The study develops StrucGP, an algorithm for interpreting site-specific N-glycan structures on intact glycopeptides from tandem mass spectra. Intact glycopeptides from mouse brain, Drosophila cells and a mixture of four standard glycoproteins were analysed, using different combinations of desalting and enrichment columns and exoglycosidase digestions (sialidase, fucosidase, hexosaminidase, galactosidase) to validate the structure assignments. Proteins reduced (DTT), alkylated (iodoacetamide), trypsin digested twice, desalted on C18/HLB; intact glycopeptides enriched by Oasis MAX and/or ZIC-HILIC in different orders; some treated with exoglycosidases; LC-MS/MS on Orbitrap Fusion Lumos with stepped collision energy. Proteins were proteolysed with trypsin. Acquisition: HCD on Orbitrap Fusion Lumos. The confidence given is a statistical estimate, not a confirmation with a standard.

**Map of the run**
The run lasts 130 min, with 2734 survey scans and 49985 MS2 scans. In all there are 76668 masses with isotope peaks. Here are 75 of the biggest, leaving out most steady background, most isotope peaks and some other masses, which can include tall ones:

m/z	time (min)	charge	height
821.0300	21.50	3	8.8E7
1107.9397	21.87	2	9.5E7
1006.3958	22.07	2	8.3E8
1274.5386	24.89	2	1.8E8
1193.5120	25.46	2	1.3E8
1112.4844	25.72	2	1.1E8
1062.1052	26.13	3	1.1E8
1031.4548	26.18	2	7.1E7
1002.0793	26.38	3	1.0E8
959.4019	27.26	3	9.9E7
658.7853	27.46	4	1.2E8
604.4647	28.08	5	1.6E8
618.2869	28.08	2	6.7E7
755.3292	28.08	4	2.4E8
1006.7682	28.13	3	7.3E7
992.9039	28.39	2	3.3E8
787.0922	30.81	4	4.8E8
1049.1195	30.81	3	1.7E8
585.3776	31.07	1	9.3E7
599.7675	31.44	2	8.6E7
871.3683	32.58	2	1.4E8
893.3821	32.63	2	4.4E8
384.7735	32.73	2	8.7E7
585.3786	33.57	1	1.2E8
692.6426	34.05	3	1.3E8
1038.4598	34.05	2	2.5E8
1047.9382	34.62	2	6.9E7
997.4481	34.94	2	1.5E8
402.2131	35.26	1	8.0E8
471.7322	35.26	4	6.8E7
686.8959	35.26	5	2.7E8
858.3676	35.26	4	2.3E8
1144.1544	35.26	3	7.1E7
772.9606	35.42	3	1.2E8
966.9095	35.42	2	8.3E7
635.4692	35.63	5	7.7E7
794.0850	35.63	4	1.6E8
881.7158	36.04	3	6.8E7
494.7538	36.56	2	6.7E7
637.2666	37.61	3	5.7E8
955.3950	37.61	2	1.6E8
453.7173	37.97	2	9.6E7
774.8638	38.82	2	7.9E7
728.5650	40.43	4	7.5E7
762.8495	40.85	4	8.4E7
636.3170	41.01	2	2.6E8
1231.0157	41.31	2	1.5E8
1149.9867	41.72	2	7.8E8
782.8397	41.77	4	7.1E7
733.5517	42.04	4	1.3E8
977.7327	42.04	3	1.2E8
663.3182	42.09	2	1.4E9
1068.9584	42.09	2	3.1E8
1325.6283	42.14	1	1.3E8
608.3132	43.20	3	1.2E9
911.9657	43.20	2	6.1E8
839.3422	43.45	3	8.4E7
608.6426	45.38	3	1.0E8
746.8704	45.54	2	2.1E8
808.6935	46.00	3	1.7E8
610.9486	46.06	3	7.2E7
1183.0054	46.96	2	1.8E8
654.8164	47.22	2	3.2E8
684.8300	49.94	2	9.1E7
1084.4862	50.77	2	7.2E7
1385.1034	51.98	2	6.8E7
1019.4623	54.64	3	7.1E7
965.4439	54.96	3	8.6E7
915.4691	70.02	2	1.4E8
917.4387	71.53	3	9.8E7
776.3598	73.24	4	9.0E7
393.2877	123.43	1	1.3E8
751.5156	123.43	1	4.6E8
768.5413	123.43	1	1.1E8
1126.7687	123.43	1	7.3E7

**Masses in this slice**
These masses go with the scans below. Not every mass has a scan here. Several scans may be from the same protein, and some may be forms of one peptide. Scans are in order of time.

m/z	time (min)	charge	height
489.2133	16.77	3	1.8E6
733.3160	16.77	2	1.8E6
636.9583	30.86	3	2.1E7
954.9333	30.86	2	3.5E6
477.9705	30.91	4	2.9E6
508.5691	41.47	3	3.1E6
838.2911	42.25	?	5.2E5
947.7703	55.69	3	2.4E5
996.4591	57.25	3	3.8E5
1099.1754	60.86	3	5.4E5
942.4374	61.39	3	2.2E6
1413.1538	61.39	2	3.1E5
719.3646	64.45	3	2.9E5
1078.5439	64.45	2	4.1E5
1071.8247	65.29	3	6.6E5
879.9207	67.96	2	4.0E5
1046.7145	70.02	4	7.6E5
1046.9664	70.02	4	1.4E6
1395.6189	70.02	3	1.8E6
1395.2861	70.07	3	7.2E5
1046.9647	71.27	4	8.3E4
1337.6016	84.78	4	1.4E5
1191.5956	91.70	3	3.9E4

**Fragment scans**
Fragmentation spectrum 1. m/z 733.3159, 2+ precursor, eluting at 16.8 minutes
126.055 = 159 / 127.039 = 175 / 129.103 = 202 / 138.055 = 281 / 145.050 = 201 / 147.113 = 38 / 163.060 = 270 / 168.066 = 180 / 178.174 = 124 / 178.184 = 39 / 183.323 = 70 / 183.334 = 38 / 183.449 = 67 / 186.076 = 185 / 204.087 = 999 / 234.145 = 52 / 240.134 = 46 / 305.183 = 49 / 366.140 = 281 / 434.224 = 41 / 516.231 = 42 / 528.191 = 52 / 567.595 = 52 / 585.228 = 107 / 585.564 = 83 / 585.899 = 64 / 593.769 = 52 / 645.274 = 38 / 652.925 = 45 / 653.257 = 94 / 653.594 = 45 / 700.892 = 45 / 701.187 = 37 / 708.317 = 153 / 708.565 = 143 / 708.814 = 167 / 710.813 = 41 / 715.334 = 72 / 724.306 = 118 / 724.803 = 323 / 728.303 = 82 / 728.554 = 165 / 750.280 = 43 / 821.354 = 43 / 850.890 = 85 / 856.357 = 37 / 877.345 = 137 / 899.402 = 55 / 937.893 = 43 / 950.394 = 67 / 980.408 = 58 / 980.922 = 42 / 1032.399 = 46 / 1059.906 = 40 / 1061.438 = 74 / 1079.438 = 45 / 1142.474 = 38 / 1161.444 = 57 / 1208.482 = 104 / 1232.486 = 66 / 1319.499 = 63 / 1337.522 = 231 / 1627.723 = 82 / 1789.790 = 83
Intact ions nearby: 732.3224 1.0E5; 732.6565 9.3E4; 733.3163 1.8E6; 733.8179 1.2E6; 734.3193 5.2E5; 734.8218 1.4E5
Assigned peaks: 724.803 p-NH3++, 1337.522 y11, 129.103 y1-H2O, 724.306 p-H2O++, 1208.482 y10, 1061.438 y9-H2O, 950.394 y8, 1232.486 b10, 1161.444 b9, 234.145 y2, 305.183 y3, 240.134 b2-H2O, 1032.399 b8, 1079.438 y9, 821.354 y7, 516.231 b4, 434.224 y4, 147.113 y1, 645.274 b5
Candidate: KEEEEEEEEASK
Match probability: 99%
From: Alpha-internexin (Ina, P46660)

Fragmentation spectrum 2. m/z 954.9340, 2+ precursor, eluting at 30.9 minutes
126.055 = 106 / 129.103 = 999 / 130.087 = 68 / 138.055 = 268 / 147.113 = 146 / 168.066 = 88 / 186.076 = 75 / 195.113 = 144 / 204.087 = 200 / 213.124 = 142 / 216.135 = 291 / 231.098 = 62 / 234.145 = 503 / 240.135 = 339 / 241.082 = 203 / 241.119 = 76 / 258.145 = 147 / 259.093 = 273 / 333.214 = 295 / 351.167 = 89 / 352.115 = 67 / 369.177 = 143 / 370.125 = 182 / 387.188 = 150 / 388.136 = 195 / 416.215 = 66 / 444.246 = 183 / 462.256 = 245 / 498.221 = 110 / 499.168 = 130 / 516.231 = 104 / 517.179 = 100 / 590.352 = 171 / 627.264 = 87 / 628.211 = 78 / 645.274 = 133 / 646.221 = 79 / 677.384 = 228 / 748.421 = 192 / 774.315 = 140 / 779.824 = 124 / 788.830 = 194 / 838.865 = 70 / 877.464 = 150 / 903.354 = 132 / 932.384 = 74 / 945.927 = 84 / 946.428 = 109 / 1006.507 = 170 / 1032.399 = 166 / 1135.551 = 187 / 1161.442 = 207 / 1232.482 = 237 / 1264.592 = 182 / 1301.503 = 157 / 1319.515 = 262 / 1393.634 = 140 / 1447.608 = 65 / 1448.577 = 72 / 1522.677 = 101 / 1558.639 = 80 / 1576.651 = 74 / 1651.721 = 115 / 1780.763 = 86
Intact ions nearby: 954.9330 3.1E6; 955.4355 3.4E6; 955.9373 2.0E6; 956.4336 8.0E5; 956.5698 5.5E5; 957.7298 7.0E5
Relative to scan 1, the neutral mass is about 443.24 Da heavier. Recurring here: scan 1's b4, b5, b8, b9, b10, y1 and y2. Moved by the same mass: scan 1's y3 to 748.421 (y7 here), y4 to 877.464 (y8 here), y7 to 1264.592 (y11 here), y8 to 1393.634 (y12 here), y9 to 1522.677 (y13 here).
Assigned peaks: 129.103 y1-H2O, 234.145 y2, 240.135 b2-H2O, 333.214 y3, 216.135 y2-H2O, 259.093 int. EE, 1319.515 b11, 462.256 y4, 1232.482 b10, 677.384 y6, 1161.442 b9, 241.082 int. EE-H2O, 388.136 int. EEE, 788.830 b13++, 748.421 y7, 1135.551 y10, 444.246 y4-H2O, 1264.592 y11, 370.125 int. EEE-H2O, 590.352 y5, 1006.507 y9, 1032.399 b8, 1301.503 b11-H2O, 877.464 y8, 387.188 b3, 258.145 b2, 147.113 y1, 369.177 b3-H2O, 1393.634 y12, 774.315 b6, 645.274 b5, 903.354 b7, 779.824 b13-H2O++, 1651.721 y14, 498.221 b4-H2O, 946.428 p-NH3++, 516.231 b4, 1522.677 y13, 517.179 int. EEEE, 627.264 b5-H2O, 1780.763 y15, 945.927 p-H2O++, 1558.639 b13-H2O, 241.119 b2-NH3, 1576.651 b13, 130.087 y1-NH3, 416.215 int. EASK, 1447.608 b12, 231.098 int. EE-CO
Candidate: KEEEEEEEEASKEVSK
Match probability: 99%
From: Alpha-internexin (Ina, P46660)

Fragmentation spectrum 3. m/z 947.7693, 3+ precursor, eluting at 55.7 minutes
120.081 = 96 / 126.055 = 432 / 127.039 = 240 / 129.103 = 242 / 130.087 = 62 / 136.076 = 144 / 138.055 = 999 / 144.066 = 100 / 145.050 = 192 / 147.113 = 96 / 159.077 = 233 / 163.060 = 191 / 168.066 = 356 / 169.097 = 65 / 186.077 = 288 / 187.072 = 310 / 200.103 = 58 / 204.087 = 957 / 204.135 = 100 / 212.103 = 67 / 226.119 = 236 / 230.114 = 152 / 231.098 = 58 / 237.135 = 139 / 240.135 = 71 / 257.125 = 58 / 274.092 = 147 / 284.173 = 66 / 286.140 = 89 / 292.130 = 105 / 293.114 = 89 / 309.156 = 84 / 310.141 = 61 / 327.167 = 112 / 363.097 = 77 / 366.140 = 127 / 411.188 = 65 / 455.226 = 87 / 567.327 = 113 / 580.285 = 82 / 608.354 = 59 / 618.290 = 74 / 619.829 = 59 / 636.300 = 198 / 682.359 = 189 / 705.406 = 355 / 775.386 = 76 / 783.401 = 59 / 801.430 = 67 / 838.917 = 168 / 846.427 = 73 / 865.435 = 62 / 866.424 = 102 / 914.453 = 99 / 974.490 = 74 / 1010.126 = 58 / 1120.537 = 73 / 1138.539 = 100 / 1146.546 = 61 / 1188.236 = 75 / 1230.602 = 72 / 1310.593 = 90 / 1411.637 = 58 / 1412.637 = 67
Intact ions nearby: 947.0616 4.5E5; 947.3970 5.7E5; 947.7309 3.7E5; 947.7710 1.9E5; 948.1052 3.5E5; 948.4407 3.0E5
Assigned peaks: 636.300 y5, 136.076 immonium Y, 292.130 y2-H2O, 293.114 y2-NH3, 580.285 b11++, 775.386 b7, 974.490 b9, 618.290 y5-H2O, 846.427 b8, 1230.602 b12, 212.103 b2, 411.188 y3, 310.141 y2
Candidate: NPHVQQAAQNAAM[Oxidation]GAAQGAMNQPQTQY
Match probability: 50%
Lower-ranked matches: NPHVQQAAQNAAMGAAQGAM[Oxidation]NQPQTQY [40%]
Too few site-determining ions to place the modification firmly.
From: Secretory carrier-associated membrane protein 5 (Scamp5, Q9JKD3)

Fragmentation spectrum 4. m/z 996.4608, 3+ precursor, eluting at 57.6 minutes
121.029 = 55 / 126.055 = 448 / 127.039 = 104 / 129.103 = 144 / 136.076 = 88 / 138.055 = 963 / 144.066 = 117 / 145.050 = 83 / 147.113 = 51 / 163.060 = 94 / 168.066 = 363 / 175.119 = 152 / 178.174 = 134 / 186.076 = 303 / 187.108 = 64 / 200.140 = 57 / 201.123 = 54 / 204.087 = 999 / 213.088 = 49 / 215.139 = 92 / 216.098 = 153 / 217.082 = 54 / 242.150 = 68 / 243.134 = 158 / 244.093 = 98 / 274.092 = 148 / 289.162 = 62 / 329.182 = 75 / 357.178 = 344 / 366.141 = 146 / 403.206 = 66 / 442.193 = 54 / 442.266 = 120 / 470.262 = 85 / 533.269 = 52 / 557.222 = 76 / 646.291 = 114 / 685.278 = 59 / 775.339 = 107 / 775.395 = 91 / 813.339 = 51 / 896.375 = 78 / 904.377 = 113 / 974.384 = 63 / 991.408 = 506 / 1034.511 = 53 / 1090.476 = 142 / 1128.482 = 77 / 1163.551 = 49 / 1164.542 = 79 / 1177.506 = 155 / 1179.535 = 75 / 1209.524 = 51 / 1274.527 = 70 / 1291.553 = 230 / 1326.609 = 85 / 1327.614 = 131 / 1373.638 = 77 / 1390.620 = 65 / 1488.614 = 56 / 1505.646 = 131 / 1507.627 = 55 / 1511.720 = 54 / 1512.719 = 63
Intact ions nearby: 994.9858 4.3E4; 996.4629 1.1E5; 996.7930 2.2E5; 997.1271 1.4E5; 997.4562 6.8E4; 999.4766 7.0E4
Assigned peaks: 991.408 y8, 357.178 b3, 1291.553 y11, 243.134 b2, 1177.506 y10, 175.119 y1, 1090.476 y9, 1505.646 y13, 442.266 a4, 646.291 y5, 904.377 y7, 775.339 y6, 215.139 a2, 470.262 b4, 557.222 int. PDTQD, 329.182 a3, 1274.527 y11-NH3, 403.206 y3, 1390.620 y12, 974.384 y8-NH3, 289.162 y2, 685.278 int. PDTQDQ, 1488.614 y13-NH3, 442.193 int. PDTQ
Candidate: LENLPDTQDQQTVDVNSVSEENENNR
Match probability: 99%
From: STE20-like serine/threonine-protein kinase (Slk, O54988)

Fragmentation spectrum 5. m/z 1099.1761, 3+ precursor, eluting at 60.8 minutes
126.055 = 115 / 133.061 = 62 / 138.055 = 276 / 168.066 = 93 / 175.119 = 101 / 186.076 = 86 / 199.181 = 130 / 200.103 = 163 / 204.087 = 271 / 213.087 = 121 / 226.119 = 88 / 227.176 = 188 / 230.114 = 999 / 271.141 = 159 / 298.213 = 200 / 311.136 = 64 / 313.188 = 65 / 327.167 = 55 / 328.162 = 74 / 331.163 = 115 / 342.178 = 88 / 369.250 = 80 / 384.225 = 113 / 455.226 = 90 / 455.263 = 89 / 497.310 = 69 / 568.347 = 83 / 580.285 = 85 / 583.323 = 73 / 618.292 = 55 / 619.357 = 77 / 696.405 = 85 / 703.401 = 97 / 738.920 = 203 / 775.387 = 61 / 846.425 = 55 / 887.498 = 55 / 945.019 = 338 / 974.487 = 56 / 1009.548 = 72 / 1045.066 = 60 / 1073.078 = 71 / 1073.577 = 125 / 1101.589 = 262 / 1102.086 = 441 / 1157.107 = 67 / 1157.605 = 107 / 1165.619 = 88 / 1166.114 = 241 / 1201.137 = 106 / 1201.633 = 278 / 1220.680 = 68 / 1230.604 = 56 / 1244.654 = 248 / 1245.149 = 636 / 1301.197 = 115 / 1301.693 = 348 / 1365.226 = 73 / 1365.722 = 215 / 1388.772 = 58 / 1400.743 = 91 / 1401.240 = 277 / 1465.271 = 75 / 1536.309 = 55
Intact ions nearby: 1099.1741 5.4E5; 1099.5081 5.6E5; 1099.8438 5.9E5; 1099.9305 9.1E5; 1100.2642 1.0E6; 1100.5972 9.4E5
Assigned peaks: 230.114 y2, 213.087 y2-NH3, 331.163 y3, 580.285 b11++, 133.061 y1, 775.387 b7, 1230.604 b12, 974.487 b9, 846.425 b8
Candidate: NPHVQQAAQNAAMGAAQGAMNQPQTQYSATPN
Match probability: 90%
From: Secretory carrier-associated membrane protein 5 (Scamp5, Q9JKD3)

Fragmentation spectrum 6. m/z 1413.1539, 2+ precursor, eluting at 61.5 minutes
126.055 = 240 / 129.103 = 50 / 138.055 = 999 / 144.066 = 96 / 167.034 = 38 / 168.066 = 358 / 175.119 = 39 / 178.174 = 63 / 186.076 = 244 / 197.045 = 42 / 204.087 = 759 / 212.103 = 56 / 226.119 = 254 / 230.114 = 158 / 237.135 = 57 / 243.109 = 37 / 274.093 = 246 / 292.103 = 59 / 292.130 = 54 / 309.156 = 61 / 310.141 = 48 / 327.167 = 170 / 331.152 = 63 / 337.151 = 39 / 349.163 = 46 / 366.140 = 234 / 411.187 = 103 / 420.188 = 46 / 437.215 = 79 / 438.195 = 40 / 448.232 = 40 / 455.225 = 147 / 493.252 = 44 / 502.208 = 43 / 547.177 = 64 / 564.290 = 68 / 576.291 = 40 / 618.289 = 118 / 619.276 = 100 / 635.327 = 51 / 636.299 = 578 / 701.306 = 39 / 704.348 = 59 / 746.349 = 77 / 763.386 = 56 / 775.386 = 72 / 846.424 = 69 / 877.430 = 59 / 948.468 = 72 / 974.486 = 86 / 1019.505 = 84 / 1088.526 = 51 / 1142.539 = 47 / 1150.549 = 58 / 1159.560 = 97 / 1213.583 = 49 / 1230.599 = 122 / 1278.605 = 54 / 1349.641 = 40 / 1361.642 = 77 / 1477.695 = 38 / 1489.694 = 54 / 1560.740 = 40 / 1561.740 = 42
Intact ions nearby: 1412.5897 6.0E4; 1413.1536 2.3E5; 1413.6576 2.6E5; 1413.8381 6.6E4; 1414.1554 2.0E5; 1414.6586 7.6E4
Against scan 5, this peptide measures about 470.21 Da lighter. The peaks in common include scan 5's b7, b8, b9 and b12.
Assigned peaks: 636.299 y5, 327.167 int. PQT, 455.225 int. QPQT, 1230.599 b12, 618.289 y5-H2O, 411.187 y3, 619.276 y5-NH3, 1159.560 b11, 974.486 b9, 1361.642 b13, 746.349 y6-H2O, 775.386 b7, 846.424 b8, 331.152 b3-H2O, 309.156 int. PQT-H2O, 704.348 b6, 212.103 b2, 1489.694 b15, 292.130 y2-H2O, 1088.526 b10, 1213.583 b12-NH3, 310.141 y2, 1142.539 b11-NH3, 349.163 b3, 493.252 int. HVQQ, 1561.740 b16 13C, 576.291 b5, 448.232 b4, 1560.740 b16
Candidate: NPHVQQAAQNAAMGAAQGAMNQPQTQY
Match probability: 99%
From: Secretory carrier-associated membrane protein 5 (Scamp5, Q9JKD3)

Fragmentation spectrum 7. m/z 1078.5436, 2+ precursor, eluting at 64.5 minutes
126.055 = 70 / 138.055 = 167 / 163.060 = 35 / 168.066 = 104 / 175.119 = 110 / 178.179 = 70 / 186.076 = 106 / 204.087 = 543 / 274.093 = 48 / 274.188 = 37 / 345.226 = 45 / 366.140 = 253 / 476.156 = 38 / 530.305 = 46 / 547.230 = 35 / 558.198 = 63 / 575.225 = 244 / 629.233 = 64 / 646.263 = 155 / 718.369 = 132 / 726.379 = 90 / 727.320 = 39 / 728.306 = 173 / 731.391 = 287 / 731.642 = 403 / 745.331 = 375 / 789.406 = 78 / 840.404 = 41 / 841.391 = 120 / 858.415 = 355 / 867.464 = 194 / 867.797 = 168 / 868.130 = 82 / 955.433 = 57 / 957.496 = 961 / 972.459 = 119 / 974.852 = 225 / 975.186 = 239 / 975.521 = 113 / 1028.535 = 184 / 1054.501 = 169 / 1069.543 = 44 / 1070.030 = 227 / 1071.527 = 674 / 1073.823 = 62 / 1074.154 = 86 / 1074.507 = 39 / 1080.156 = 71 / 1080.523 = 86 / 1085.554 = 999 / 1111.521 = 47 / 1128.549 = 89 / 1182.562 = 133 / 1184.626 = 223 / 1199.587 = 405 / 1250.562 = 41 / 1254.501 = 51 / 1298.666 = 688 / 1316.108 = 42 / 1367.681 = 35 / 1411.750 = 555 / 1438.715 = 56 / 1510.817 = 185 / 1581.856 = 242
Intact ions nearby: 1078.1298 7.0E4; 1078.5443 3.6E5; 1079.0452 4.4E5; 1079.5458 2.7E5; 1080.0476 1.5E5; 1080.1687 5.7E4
Assigned peaks: 1085.554 y12, 957.496 y10, 1298.666 y14, 1071.527 b10, 1411.750 y15, 1199.587 b12, 745.331 b7, 858.415 b8, 575.225 b5, 1581.856 y17, 1070.030 p-NH3++, 1184.626 y13, 1510.817 y16, 1028.535 y11, 728.306 b7-NH3, 1054.501 b10-NH3, 646.263 b6, 1182.562 b12-NH3, 718.369 y7, 841.391 b8-NH3, 972.459 b9, 175.119 y1, 1128.549 b11, 789.406 y8, 629.233 b6-NH3, 558.198 b5-NH3, 955.433 b9-NH3, 1438.715 b15, 1111.521 b11-NH3, 530.305 y5, 345.226 y3, 1069.543 p-H2O++, 840.404 b8-H2O, 727.320 b7-H2O, 476.156 b4, 274.188 y2, 547.230 a5, 1367.681 b14
Candidate: SNC[Carbamidomethyl]NVAVINVGAPAAGMNAAVR
Match probability: 99%
From: ATP-dependent 6-phosphofructokinase, platelet type (Pfkp, Q9WUA3)

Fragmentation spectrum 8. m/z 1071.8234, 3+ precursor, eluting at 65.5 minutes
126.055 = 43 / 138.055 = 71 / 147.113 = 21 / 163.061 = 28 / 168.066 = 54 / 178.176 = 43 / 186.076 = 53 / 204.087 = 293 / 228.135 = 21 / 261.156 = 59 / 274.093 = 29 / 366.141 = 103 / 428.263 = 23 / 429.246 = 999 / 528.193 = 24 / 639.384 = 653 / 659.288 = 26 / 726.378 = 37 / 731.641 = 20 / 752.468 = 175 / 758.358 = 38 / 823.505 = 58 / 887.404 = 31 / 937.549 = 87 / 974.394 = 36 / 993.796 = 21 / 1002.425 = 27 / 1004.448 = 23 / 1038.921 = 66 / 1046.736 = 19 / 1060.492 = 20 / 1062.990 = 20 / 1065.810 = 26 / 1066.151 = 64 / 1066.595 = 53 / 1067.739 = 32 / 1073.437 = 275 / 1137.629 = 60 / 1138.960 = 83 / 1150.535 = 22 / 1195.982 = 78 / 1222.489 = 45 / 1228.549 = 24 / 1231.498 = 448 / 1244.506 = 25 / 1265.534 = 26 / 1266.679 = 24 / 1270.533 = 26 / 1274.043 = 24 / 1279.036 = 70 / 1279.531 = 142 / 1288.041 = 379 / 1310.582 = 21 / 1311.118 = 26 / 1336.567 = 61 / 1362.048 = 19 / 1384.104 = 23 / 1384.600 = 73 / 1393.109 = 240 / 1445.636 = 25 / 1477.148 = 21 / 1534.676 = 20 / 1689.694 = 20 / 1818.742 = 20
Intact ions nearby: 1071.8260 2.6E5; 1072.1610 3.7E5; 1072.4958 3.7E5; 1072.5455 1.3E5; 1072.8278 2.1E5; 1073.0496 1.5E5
Assigned peaks: 429.246 y4, 639.384 y6, 1231.498 b22++, 1288.041 b23++, 1393.109 b25++, 752.468 y7, 1279.531 b23-NH3++, 937.549 y9, 1138.960 b20++, 1195.982 b21++, 1384.600 b25-NH3++, 1279.036 b23-H2O++, 1038.921 b18++, 1066.151 p-NH3+++, 1336.567 b24++, 1137.629 y11, 261.156 y2, 823.505 y8, 1066.595 y10, 1222.489 b22-H2O++, 758.358 b7, 974.394 b17++, 887.404 b8, 1002.425 b9, 659.288 b6, 1065.810 p-H2O+++, 1445.636 b13, 1266.679 y12, 1228.549 y22++, 1384.104 b25-H2O++, 147.113 y1, 1477.148 b27++, 1689.694 b15, 1818.742 b16
Candidate: AEVTEEVEDGKEEDEEEEAENALPIPANK
Match probability: 99%
From: STE20-like serine/threonine-protein kinase (Slk, O54988)

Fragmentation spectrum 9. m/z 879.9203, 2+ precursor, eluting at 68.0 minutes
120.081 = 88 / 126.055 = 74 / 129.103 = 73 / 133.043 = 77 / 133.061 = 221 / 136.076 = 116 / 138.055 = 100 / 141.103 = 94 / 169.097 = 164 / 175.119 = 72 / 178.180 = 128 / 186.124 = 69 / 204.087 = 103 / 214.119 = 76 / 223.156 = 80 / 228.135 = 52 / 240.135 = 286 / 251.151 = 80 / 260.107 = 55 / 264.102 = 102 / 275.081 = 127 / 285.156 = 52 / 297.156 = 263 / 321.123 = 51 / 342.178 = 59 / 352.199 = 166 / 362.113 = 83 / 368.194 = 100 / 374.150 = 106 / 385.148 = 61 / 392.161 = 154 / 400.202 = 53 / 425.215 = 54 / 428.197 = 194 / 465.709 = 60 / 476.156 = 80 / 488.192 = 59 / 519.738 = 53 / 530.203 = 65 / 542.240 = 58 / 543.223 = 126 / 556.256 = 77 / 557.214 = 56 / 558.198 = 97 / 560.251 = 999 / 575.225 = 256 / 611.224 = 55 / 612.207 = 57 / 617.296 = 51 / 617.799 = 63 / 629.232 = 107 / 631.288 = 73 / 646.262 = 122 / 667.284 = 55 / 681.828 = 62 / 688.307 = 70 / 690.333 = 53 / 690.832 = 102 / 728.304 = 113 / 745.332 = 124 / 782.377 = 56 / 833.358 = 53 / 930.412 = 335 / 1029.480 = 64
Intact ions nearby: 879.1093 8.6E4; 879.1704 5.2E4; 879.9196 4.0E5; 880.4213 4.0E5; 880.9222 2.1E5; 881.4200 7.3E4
Against scan 7, this peptide measures about 397.25 Da lighter. Shared peaks include that scan's b4, b5, b6 and b7. Moved by the same mass: that scan's y5 to 133.061 (y1 here), y7 to 321.123 (y3 here), y8 to 392.161 (y4 here), y10 to 560.251 (y6 here), y11 to 631.288 (y7 here).
Assigned peaks: 560.251 y6, 240.135 int. APA, 297.156 int. GAPA, 575.225 b5, 133.061 y1, 428.197 int. PAAGM, 392.161 y4, 543.223 y6-NH3, 745.332 b7, 646.262 b6, 728.304 b7-NH3, 629.232 b6-NH3, 374.150 y4-H2O, 264.102 y2, 558.198 b5-NH3, 362.113 b3, 476.156 b4, 133.043 immonium C(cam), 631.288 y7, 688.307 y8, 342.178 int. NVGA, 488.192 int. NC[Carbamidomethyl]NV, 557.214 b5-H2O, 260.107 int. AGM, 228.135 int. VGA, 285.156 int. NVA, 321.123 y3
Candidate: SNC[Carbamidomethyl]NVAVINVGAPAAGMN
Match probability: 99%
From: ATP-dependent 6-phosphofructokinase, platelet type (Pfkp, Q9WUA3)

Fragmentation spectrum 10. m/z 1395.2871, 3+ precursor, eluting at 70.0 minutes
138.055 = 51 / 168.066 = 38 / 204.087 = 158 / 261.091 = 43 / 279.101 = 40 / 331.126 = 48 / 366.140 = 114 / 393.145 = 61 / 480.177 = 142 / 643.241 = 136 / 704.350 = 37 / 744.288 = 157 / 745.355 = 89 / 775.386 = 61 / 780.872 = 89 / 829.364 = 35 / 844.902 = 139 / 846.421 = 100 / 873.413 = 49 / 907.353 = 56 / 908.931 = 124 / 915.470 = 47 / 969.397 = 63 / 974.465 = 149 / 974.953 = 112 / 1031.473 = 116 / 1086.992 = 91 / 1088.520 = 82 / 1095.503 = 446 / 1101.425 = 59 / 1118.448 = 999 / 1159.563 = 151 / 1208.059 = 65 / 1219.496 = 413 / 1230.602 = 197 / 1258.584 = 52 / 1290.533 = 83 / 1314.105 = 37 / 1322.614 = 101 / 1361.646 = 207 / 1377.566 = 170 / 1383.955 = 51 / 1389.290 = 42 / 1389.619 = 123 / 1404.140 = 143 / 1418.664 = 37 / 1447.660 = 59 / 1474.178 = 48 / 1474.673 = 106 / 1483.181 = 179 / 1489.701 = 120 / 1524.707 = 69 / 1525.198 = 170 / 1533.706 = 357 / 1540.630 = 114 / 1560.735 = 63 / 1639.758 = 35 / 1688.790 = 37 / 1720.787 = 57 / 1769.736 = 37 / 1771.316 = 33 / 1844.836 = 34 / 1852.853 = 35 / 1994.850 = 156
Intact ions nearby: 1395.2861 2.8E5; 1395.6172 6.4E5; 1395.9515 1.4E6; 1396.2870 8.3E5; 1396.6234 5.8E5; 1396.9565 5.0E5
Against scan 5, the neutral mass is about 888.33 Da heavier. The peaks in common include that scan's b7, b8 and b12. Moved by the same mass: that scan's y2 to 1118.448 (y9 here), y3 to 1219.496 (y10 here).
Assigned peaks: 1118.448 y9, 1095.503 b22++, 1219.496 y10, 1533.706 b30++, 1361.646 b13, 1230.602 b12, 1483.181 b29++, 1377.566 y12, 1525.198 b30-NH3++, 744.288 y6, 1994.850 y17, 1159.563 b11, 1404.140 b27++, 480.177 y4, 844.902 b17++, 643.241 y5, 908.931 b19++, 1389.619 p-NH3+++, 1489.701 b15, 1031.473 b21++, 1540.630 y13, 1474.673 b29-NH3++, 1322.614 b26++, 846.421 b8, 1086.992 b22-NH3++, 745.355 b15++, 780.872 b16++, 1290.533 y11, 1088.520 b10, 1524.707 b30-H2O++, 1208.059 b24++, 1560.735 b16, 775.386 b7, 393.145 y3, 1447.660 b28++, 1101.425 y9-NH3, 1720.787 b33++, 907.353 y7, 1258.584 b25++, 873.413 b18++, 331.126 int. SNE, 1474.178 b29-H2O++, 261.091 y2-H2O, 1389.290 p-H2O+++, 279.101 y2, 1418.664 b14, 1314.105 b26-NH3++, 704.350 b6, 1769.736 y15, 1688.790 b17, 1852.853 b35++, 1771.316 b34++
Candidate: NPHVQQAAQNAAMGAAQGAMNQPQTQYSATPNYTYSNEM
Match probability: 99%
From: Secretory carrier-associated membrane protein 5 (Scamp5, Q9JKD3)

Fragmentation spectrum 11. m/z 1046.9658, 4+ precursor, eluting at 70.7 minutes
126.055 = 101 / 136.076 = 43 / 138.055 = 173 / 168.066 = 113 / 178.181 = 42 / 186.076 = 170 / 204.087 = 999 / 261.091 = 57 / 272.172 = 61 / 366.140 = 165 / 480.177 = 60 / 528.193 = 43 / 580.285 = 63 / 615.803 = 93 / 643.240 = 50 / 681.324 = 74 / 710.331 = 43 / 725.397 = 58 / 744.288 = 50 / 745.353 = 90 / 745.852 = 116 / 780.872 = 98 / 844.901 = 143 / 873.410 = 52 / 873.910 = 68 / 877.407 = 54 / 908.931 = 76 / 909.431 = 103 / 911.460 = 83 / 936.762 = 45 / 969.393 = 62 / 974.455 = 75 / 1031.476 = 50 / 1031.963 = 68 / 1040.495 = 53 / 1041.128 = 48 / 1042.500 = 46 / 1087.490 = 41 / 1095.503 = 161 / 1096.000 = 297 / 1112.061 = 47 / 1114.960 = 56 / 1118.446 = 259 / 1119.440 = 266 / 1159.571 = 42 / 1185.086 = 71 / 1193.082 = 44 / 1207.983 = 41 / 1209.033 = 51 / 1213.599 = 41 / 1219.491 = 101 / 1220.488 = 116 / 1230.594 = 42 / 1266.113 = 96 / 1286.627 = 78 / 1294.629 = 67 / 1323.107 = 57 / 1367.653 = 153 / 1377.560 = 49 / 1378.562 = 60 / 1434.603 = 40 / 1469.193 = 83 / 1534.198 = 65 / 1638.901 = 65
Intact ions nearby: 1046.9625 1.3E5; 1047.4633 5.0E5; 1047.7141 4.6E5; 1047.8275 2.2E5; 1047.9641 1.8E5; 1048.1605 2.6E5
Assigned peaks: 1096.000 b22++ 13C, 1119.440 y9 13C, 1118.446 y9, 1095.503 b22++, 844.901 b17++, 1220.488 y10 13C, 745.852 b15++ 13C, 909.431 b19++ 13C, 1219.491 y10, 780.872 b16++, 615.803 b12++, 745.353 b15++, 908.931 b19++, 974.455 b20++, 681.324 b13++, 873.910 b18++ 13C, 1534.198 b30++, 580.285 b11++, 480.177 y4, 1378.562 y12 13C, 1323.107 b26++, 261.091 y2-H2O, 873.410 b18++, 643.240 y5, 744.288 y6, 1031.476 b21++, 1377.560 y12, 136.076 immonium Y, 1159.571 b11, 1230.594 b12
Candidate: NPHVQQAAQNAAMGAAQGAMNQPQ[Deamidated]TQYSATPNYTYSNEM
Match probability: 20%
Lower-ranked matches: NPHVQQAAQNAAMGAAQGAMN[Deamidated]QPQTQYSATPNYTYSNEM [20%]; NPHVQQAAQNAAMGAAQGAMNQPQTQ[Deamidated]YSATPNYTYSNEM [15%]; NPHVQQAAQNAAMGAAQGAMNQPQTQYSATPNYTYSNEM with an M+1 precursor [10%]
From: Secretory carrier-associated membrane protein 5 (Scamp5, Q9JKD3), if the peptide is right

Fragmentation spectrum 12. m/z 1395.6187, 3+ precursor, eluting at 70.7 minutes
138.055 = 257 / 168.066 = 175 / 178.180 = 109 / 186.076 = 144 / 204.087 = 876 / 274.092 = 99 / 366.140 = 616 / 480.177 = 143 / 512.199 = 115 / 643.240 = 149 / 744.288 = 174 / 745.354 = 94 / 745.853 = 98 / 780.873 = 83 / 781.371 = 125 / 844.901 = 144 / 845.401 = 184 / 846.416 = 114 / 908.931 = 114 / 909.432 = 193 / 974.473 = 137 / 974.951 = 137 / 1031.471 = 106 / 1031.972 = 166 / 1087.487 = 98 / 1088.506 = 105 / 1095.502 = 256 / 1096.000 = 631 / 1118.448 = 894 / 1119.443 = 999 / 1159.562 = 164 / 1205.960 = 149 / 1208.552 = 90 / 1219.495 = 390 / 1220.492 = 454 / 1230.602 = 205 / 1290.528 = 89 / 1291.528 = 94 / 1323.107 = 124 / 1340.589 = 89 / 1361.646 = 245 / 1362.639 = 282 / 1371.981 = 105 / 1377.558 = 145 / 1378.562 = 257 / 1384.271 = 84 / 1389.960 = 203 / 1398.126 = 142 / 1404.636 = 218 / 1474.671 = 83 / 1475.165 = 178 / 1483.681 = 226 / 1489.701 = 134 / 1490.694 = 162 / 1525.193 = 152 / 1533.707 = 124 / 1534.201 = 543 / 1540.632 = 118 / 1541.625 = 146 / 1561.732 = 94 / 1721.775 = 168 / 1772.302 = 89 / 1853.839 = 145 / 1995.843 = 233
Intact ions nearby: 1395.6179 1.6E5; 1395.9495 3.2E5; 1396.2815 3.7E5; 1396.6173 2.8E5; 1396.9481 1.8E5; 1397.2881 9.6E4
Assigned peaks: 1119.443 y9 13C, 1118.448 y9, 1096.000 b22++ 13C, 1534.201 b30++, 1220.492 y10 13C, 1219.495 y10, 1362.639 b13 13C, 1095.502 b22++, 1361.646 b13, 1995.843 y17, 1483.681 b29++, 1404.636 b27++, 1230.602 b12, 909.432 b19++ 13C, 845.401 b17++ 13C, 1475.165 b29-NH3++, 744.288 y6, 1031.972 b21++ 13C, 1159.562 b11, 1490.694 b15 13C, 1525.193 b30-H2O++, 643.240 y5, 1541.625 y13 13C, 1377.558 y12, 844.901 b17++, 480.177 y4, 974.473 b9, 1489.701 b15, 781.371 b16++ 13C, 1323.107 b26++, 1540.632 y13, 846.416 b8, 908.931 b19++, 1031.471 b21++, 745.853 b15++ 13C, 745.354 b15++, 1291.528 y11 13C, 1208.552 b24++, 1290.528 y11, 780.873 b16++, 1474.671 b29-H2O++
Candidate: NPHVQQAAQNAAMGAAQGAMNQPQ[Deamidated]TQYSATPNYTYSNEM
Match probability: 40%
Lower-ranked matches: NPHVQQAAQNAAMGAAQGAMNQ[Deamidated]PQTQYSATPNYTYSNEM [20%]; NPHVQQAAQNAAMGAAQGAMN[Deamidated]QPQTQYSATPNYTYSNEM [20%]; NPHVQQAAQNAAMGAAQ[Deamidated]GAMNQPQTQYSATPNYTYSNEM [10%]
Too few site-determining ions to place the modification firmly.
From: Secretory carrier-associated membrane protein 5 (Scamp5, Q9JKD3)

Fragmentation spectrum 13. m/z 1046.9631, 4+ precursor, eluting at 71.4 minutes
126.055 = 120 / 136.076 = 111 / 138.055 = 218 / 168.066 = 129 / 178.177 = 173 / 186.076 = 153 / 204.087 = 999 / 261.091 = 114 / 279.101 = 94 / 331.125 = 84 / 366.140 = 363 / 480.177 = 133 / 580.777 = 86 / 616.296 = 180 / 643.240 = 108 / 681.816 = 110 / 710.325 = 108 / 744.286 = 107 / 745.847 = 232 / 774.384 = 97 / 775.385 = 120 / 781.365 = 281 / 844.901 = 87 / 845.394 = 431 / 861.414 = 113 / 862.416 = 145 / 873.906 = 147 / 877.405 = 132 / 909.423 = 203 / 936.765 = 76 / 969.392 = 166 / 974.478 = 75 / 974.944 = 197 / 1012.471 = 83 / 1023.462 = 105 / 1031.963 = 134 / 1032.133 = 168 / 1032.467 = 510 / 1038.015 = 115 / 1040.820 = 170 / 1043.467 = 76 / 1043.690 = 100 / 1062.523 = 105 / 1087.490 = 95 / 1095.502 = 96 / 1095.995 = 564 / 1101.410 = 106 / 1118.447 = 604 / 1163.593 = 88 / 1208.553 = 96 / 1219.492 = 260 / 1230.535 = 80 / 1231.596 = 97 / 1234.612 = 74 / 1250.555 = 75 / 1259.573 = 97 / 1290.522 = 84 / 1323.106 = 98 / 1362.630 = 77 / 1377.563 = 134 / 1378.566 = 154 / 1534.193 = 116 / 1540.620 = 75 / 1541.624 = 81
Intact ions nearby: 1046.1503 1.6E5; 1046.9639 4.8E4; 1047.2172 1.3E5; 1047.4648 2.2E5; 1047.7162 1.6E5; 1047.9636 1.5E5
Against scan 10, this peptide measures about 0.98 Da heavier. Shared peaks include scan 10's y4, y5, y6, y9, y10, y11, y12 and y13. Moved by the same mass, divided by the ion's charge: that scan's b13 to 1362.630, b15++ to 745.847, b16++ to 781.365, b17++ to 845.394, b18++ to 873.906.
Assigned peaks: 1118.447 y9, 1095.995 b22++, 845.394 b17++, 781.365 b16++, 1219.492 y10, 745.847 b15++, 909.423 b19++, 974.944 b20++, 616.296 b12++, 1378.566 y12 13C, 873.906 b18++, 1377.563 y12, 1031.963 b21++, 480.177 y4, 775.385 b7, 1534.193 b30++, 261.091 y2-H2O, 136.076 immonium Y, 681.816 b13++, 710.325 b14++, 643.240 y5, 744.286 y6, 1323.106 b26++, 1208.553 b24++, 1087.490 b22-NH3++, 279.101 y2, 580.777 b11++, 331.125 int. SNE, 1290.522 y11, 1541.624 y13 13C, 1362.630 b13, 1540.620 y13, 1250.555 b25-NH3++, 974.478 b9
Candidate: NPHVQQAAQN[Deamidated]AAMGAAQGAMNQPQTQYSATPNYTYSNEM
Match probability: 85%
Lower-ranked matches: NPHVQQAAQ[Deamidated]NAAMGAAQGAMNQPQTQYSATPNYTYSNEM [5%]
Too few site-determining ions to place the modification firmly.
From: Secretory carrier-associated membrane protein 5 (Scamp5, Q9JKD3)

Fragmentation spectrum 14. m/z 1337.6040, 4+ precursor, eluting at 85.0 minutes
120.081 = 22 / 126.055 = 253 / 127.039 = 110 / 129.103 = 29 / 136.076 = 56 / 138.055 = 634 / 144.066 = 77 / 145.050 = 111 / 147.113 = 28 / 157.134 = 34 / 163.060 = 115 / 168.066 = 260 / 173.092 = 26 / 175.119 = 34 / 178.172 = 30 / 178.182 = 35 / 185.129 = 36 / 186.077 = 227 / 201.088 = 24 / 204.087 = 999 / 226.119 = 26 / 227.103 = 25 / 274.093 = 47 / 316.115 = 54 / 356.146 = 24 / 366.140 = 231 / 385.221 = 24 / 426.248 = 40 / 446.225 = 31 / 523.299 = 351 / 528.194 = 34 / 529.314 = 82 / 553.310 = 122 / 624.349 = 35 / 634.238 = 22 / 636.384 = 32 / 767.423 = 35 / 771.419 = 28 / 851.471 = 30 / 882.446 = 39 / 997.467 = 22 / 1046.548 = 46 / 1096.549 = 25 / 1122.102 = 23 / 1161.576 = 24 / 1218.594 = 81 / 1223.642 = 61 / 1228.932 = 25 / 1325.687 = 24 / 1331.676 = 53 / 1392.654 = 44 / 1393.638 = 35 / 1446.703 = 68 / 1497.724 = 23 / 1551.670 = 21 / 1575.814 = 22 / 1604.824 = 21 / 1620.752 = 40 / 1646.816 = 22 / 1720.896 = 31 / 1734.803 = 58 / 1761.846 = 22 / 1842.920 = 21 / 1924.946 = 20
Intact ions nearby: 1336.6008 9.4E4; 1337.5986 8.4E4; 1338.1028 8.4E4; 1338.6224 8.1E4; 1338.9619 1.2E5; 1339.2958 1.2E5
Assigned peaks: no ion series assigned
Candidate: none found

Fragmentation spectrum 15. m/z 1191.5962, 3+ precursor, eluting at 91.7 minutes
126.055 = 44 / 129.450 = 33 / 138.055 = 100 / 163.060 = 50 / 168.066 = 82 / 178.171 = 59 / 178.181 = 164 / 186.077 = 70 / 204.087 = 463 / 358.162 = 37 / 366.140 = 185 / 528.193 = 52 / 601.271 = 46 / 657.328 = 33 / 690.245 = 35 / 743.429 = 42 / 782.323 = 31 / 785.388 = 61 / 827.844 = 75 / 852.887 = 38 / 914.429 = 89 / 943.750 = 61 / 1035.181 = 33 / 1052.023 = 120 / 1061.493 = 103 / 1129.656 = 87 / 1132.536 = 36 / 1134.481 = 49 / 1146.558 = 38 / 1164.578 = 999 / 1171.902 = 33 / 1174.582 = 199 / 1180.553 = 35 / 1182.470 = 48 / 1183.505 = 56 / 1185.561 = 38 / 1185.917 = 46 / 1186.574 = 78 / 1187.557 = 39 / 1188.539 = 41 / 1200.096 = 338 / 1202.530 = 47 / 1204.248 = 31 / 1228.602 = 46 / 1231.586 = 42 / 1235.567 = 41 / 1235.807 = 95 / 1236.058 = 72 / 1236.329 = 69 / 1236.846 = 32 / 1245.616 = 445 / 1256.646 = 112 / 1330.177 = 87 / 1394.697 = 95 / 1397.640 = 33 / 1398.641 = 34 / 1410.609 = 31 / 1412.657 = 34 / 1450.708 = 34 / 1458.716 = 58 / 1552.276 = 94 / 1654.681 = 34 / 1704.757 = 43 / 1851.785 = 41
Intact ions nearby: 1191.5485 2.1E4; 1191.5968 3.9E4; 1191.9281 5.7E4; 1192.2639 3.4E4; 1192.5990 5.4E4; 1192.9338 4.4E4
Assigned peaks: 1164.578 y22++, 1245.616 b10, 1200.096 y23++, 1174.582 b9, 1052.023 y19++, 1256.646 y24++, 1061.493 b8, 1394.697 y26++, 914.429 b7, 1330.177 y25++, 785.388 b6, 1458.716 y27++, 1185.917 p-NH3+++, 1228.602 b10-NH3, 358.162 b3, 657.328 b5
Candidate: VEEIWQEFLAPGAPSAINLDSHSYEITSQNVK
Match probability: 90%
From: Regulator of G-protein signaling 6 (Rgs6, Q9Z2H2)

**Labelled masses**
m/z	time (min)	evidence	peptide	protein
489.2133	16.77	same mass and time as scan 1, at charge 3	KEEEEEEEEASK	Ina
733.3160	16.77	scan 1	KEEEEEEEEASK	Ina
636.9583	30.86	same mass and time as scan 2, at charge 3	KEEEEEEEEASKEVSK	Ina
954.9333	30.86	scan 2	KEEEEEEEEASKEVSK	Ina
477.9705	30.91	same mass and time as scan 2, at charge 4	KEEEEEEEEASKEVSK	Ina
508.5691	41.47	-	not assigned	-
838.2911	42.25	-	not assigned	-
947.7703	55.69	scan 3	NPHVQQAAQNAAM[Oxidation]GAAQGAMNQPQTQY (site uncertain)	Scamp5
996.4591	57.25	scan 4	LENLPDTQDQQTVDVNSVSEENENNR	Slk
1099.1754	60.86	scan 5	NPHVQQAAQNAAMGAAQGAMNQPQTQYSATPN	Scamp5
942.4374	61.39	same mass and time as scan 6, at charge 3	NPHVQQAAQNAAMGAAQGAMNQPQTQY	Scamp5
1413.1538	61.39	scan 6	NPHVQQAAQNAAMGAAQGAMNQPQTQY	Scamp5
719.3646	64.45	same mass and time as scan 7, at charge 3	SNC[Carbamidomethyl]NVAVINVGAPAAGMNAAVR	Pfkp
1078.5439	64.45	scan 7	SNC[Carbamidomethyl]NVAVINVGAPAAGMNAAVR	Pfkp
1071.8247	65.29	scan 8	AEVTEEVEDGKEEDEEEEAENALPIPANK	Slk
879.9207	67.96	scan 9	SNC[Carbamidomethyl]NVAVINVGAPAAGMN	Pfkp
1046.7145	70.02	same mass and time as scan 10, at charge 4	NPHVQQAAQNAAMGAAQGAMNQPQTQYSATPNYTYSNEM	Scamp5
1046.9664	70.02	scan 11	NPHVQQAAQNAAMGAAQGAMNQPQ[Deamidated]TQYSATPNYTYSNEM (only a guess)	Scamp5, if the peptide is right
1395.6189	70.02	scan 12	NPHVQQAAQNAAMGAAQGAMNQPQ[Deamidated]TQYSATPNYTYSNEM (site uncertain)	Scamp5
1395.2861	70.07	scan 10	NPHVQQAAQNAAMGAAQGAMNQPQTQYSATPNYTYSNEM	Scamp5
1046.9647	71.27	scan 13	NPHVQQAAQN[Deamidated]AAMGAAQGAMNQPQTQYSATPNYTYSNEM (site uncertain)	Scamp5
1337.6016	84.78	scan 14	not assigned	-
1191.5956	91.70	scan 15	VEEIWQEFLAPGAPSAINLDSHSYEITSQNVK	Rgs6

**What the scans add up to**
- Scans 1 and 2: 2 peptides of Alpha-internexin (Ina, P46660). These scans cover residues 448-463 of its 501 residues.
- Scans 3, 5, 6, 10, 12 and 13: 3 peptides of Secretory carrier-associated membrane protein 5 (Scamp5, Q9JKD3). These scans cover residues 197-235 of its 235 residues. Scan 11 may belong here too.
- Scans 4 and 8: 2 peptides of STE20-like serine/threonine-protein kinase (Slk, O54988). These scans cover residues 309-337 and 428-453 of its 1233 residues.
- Scans 7 and 9: 2 peptides of ATP-dependent 6-phosphofructokinase, platelet type (Pfkp, Q9WUA3). These scans cover residues 408-429 of its 784 residues.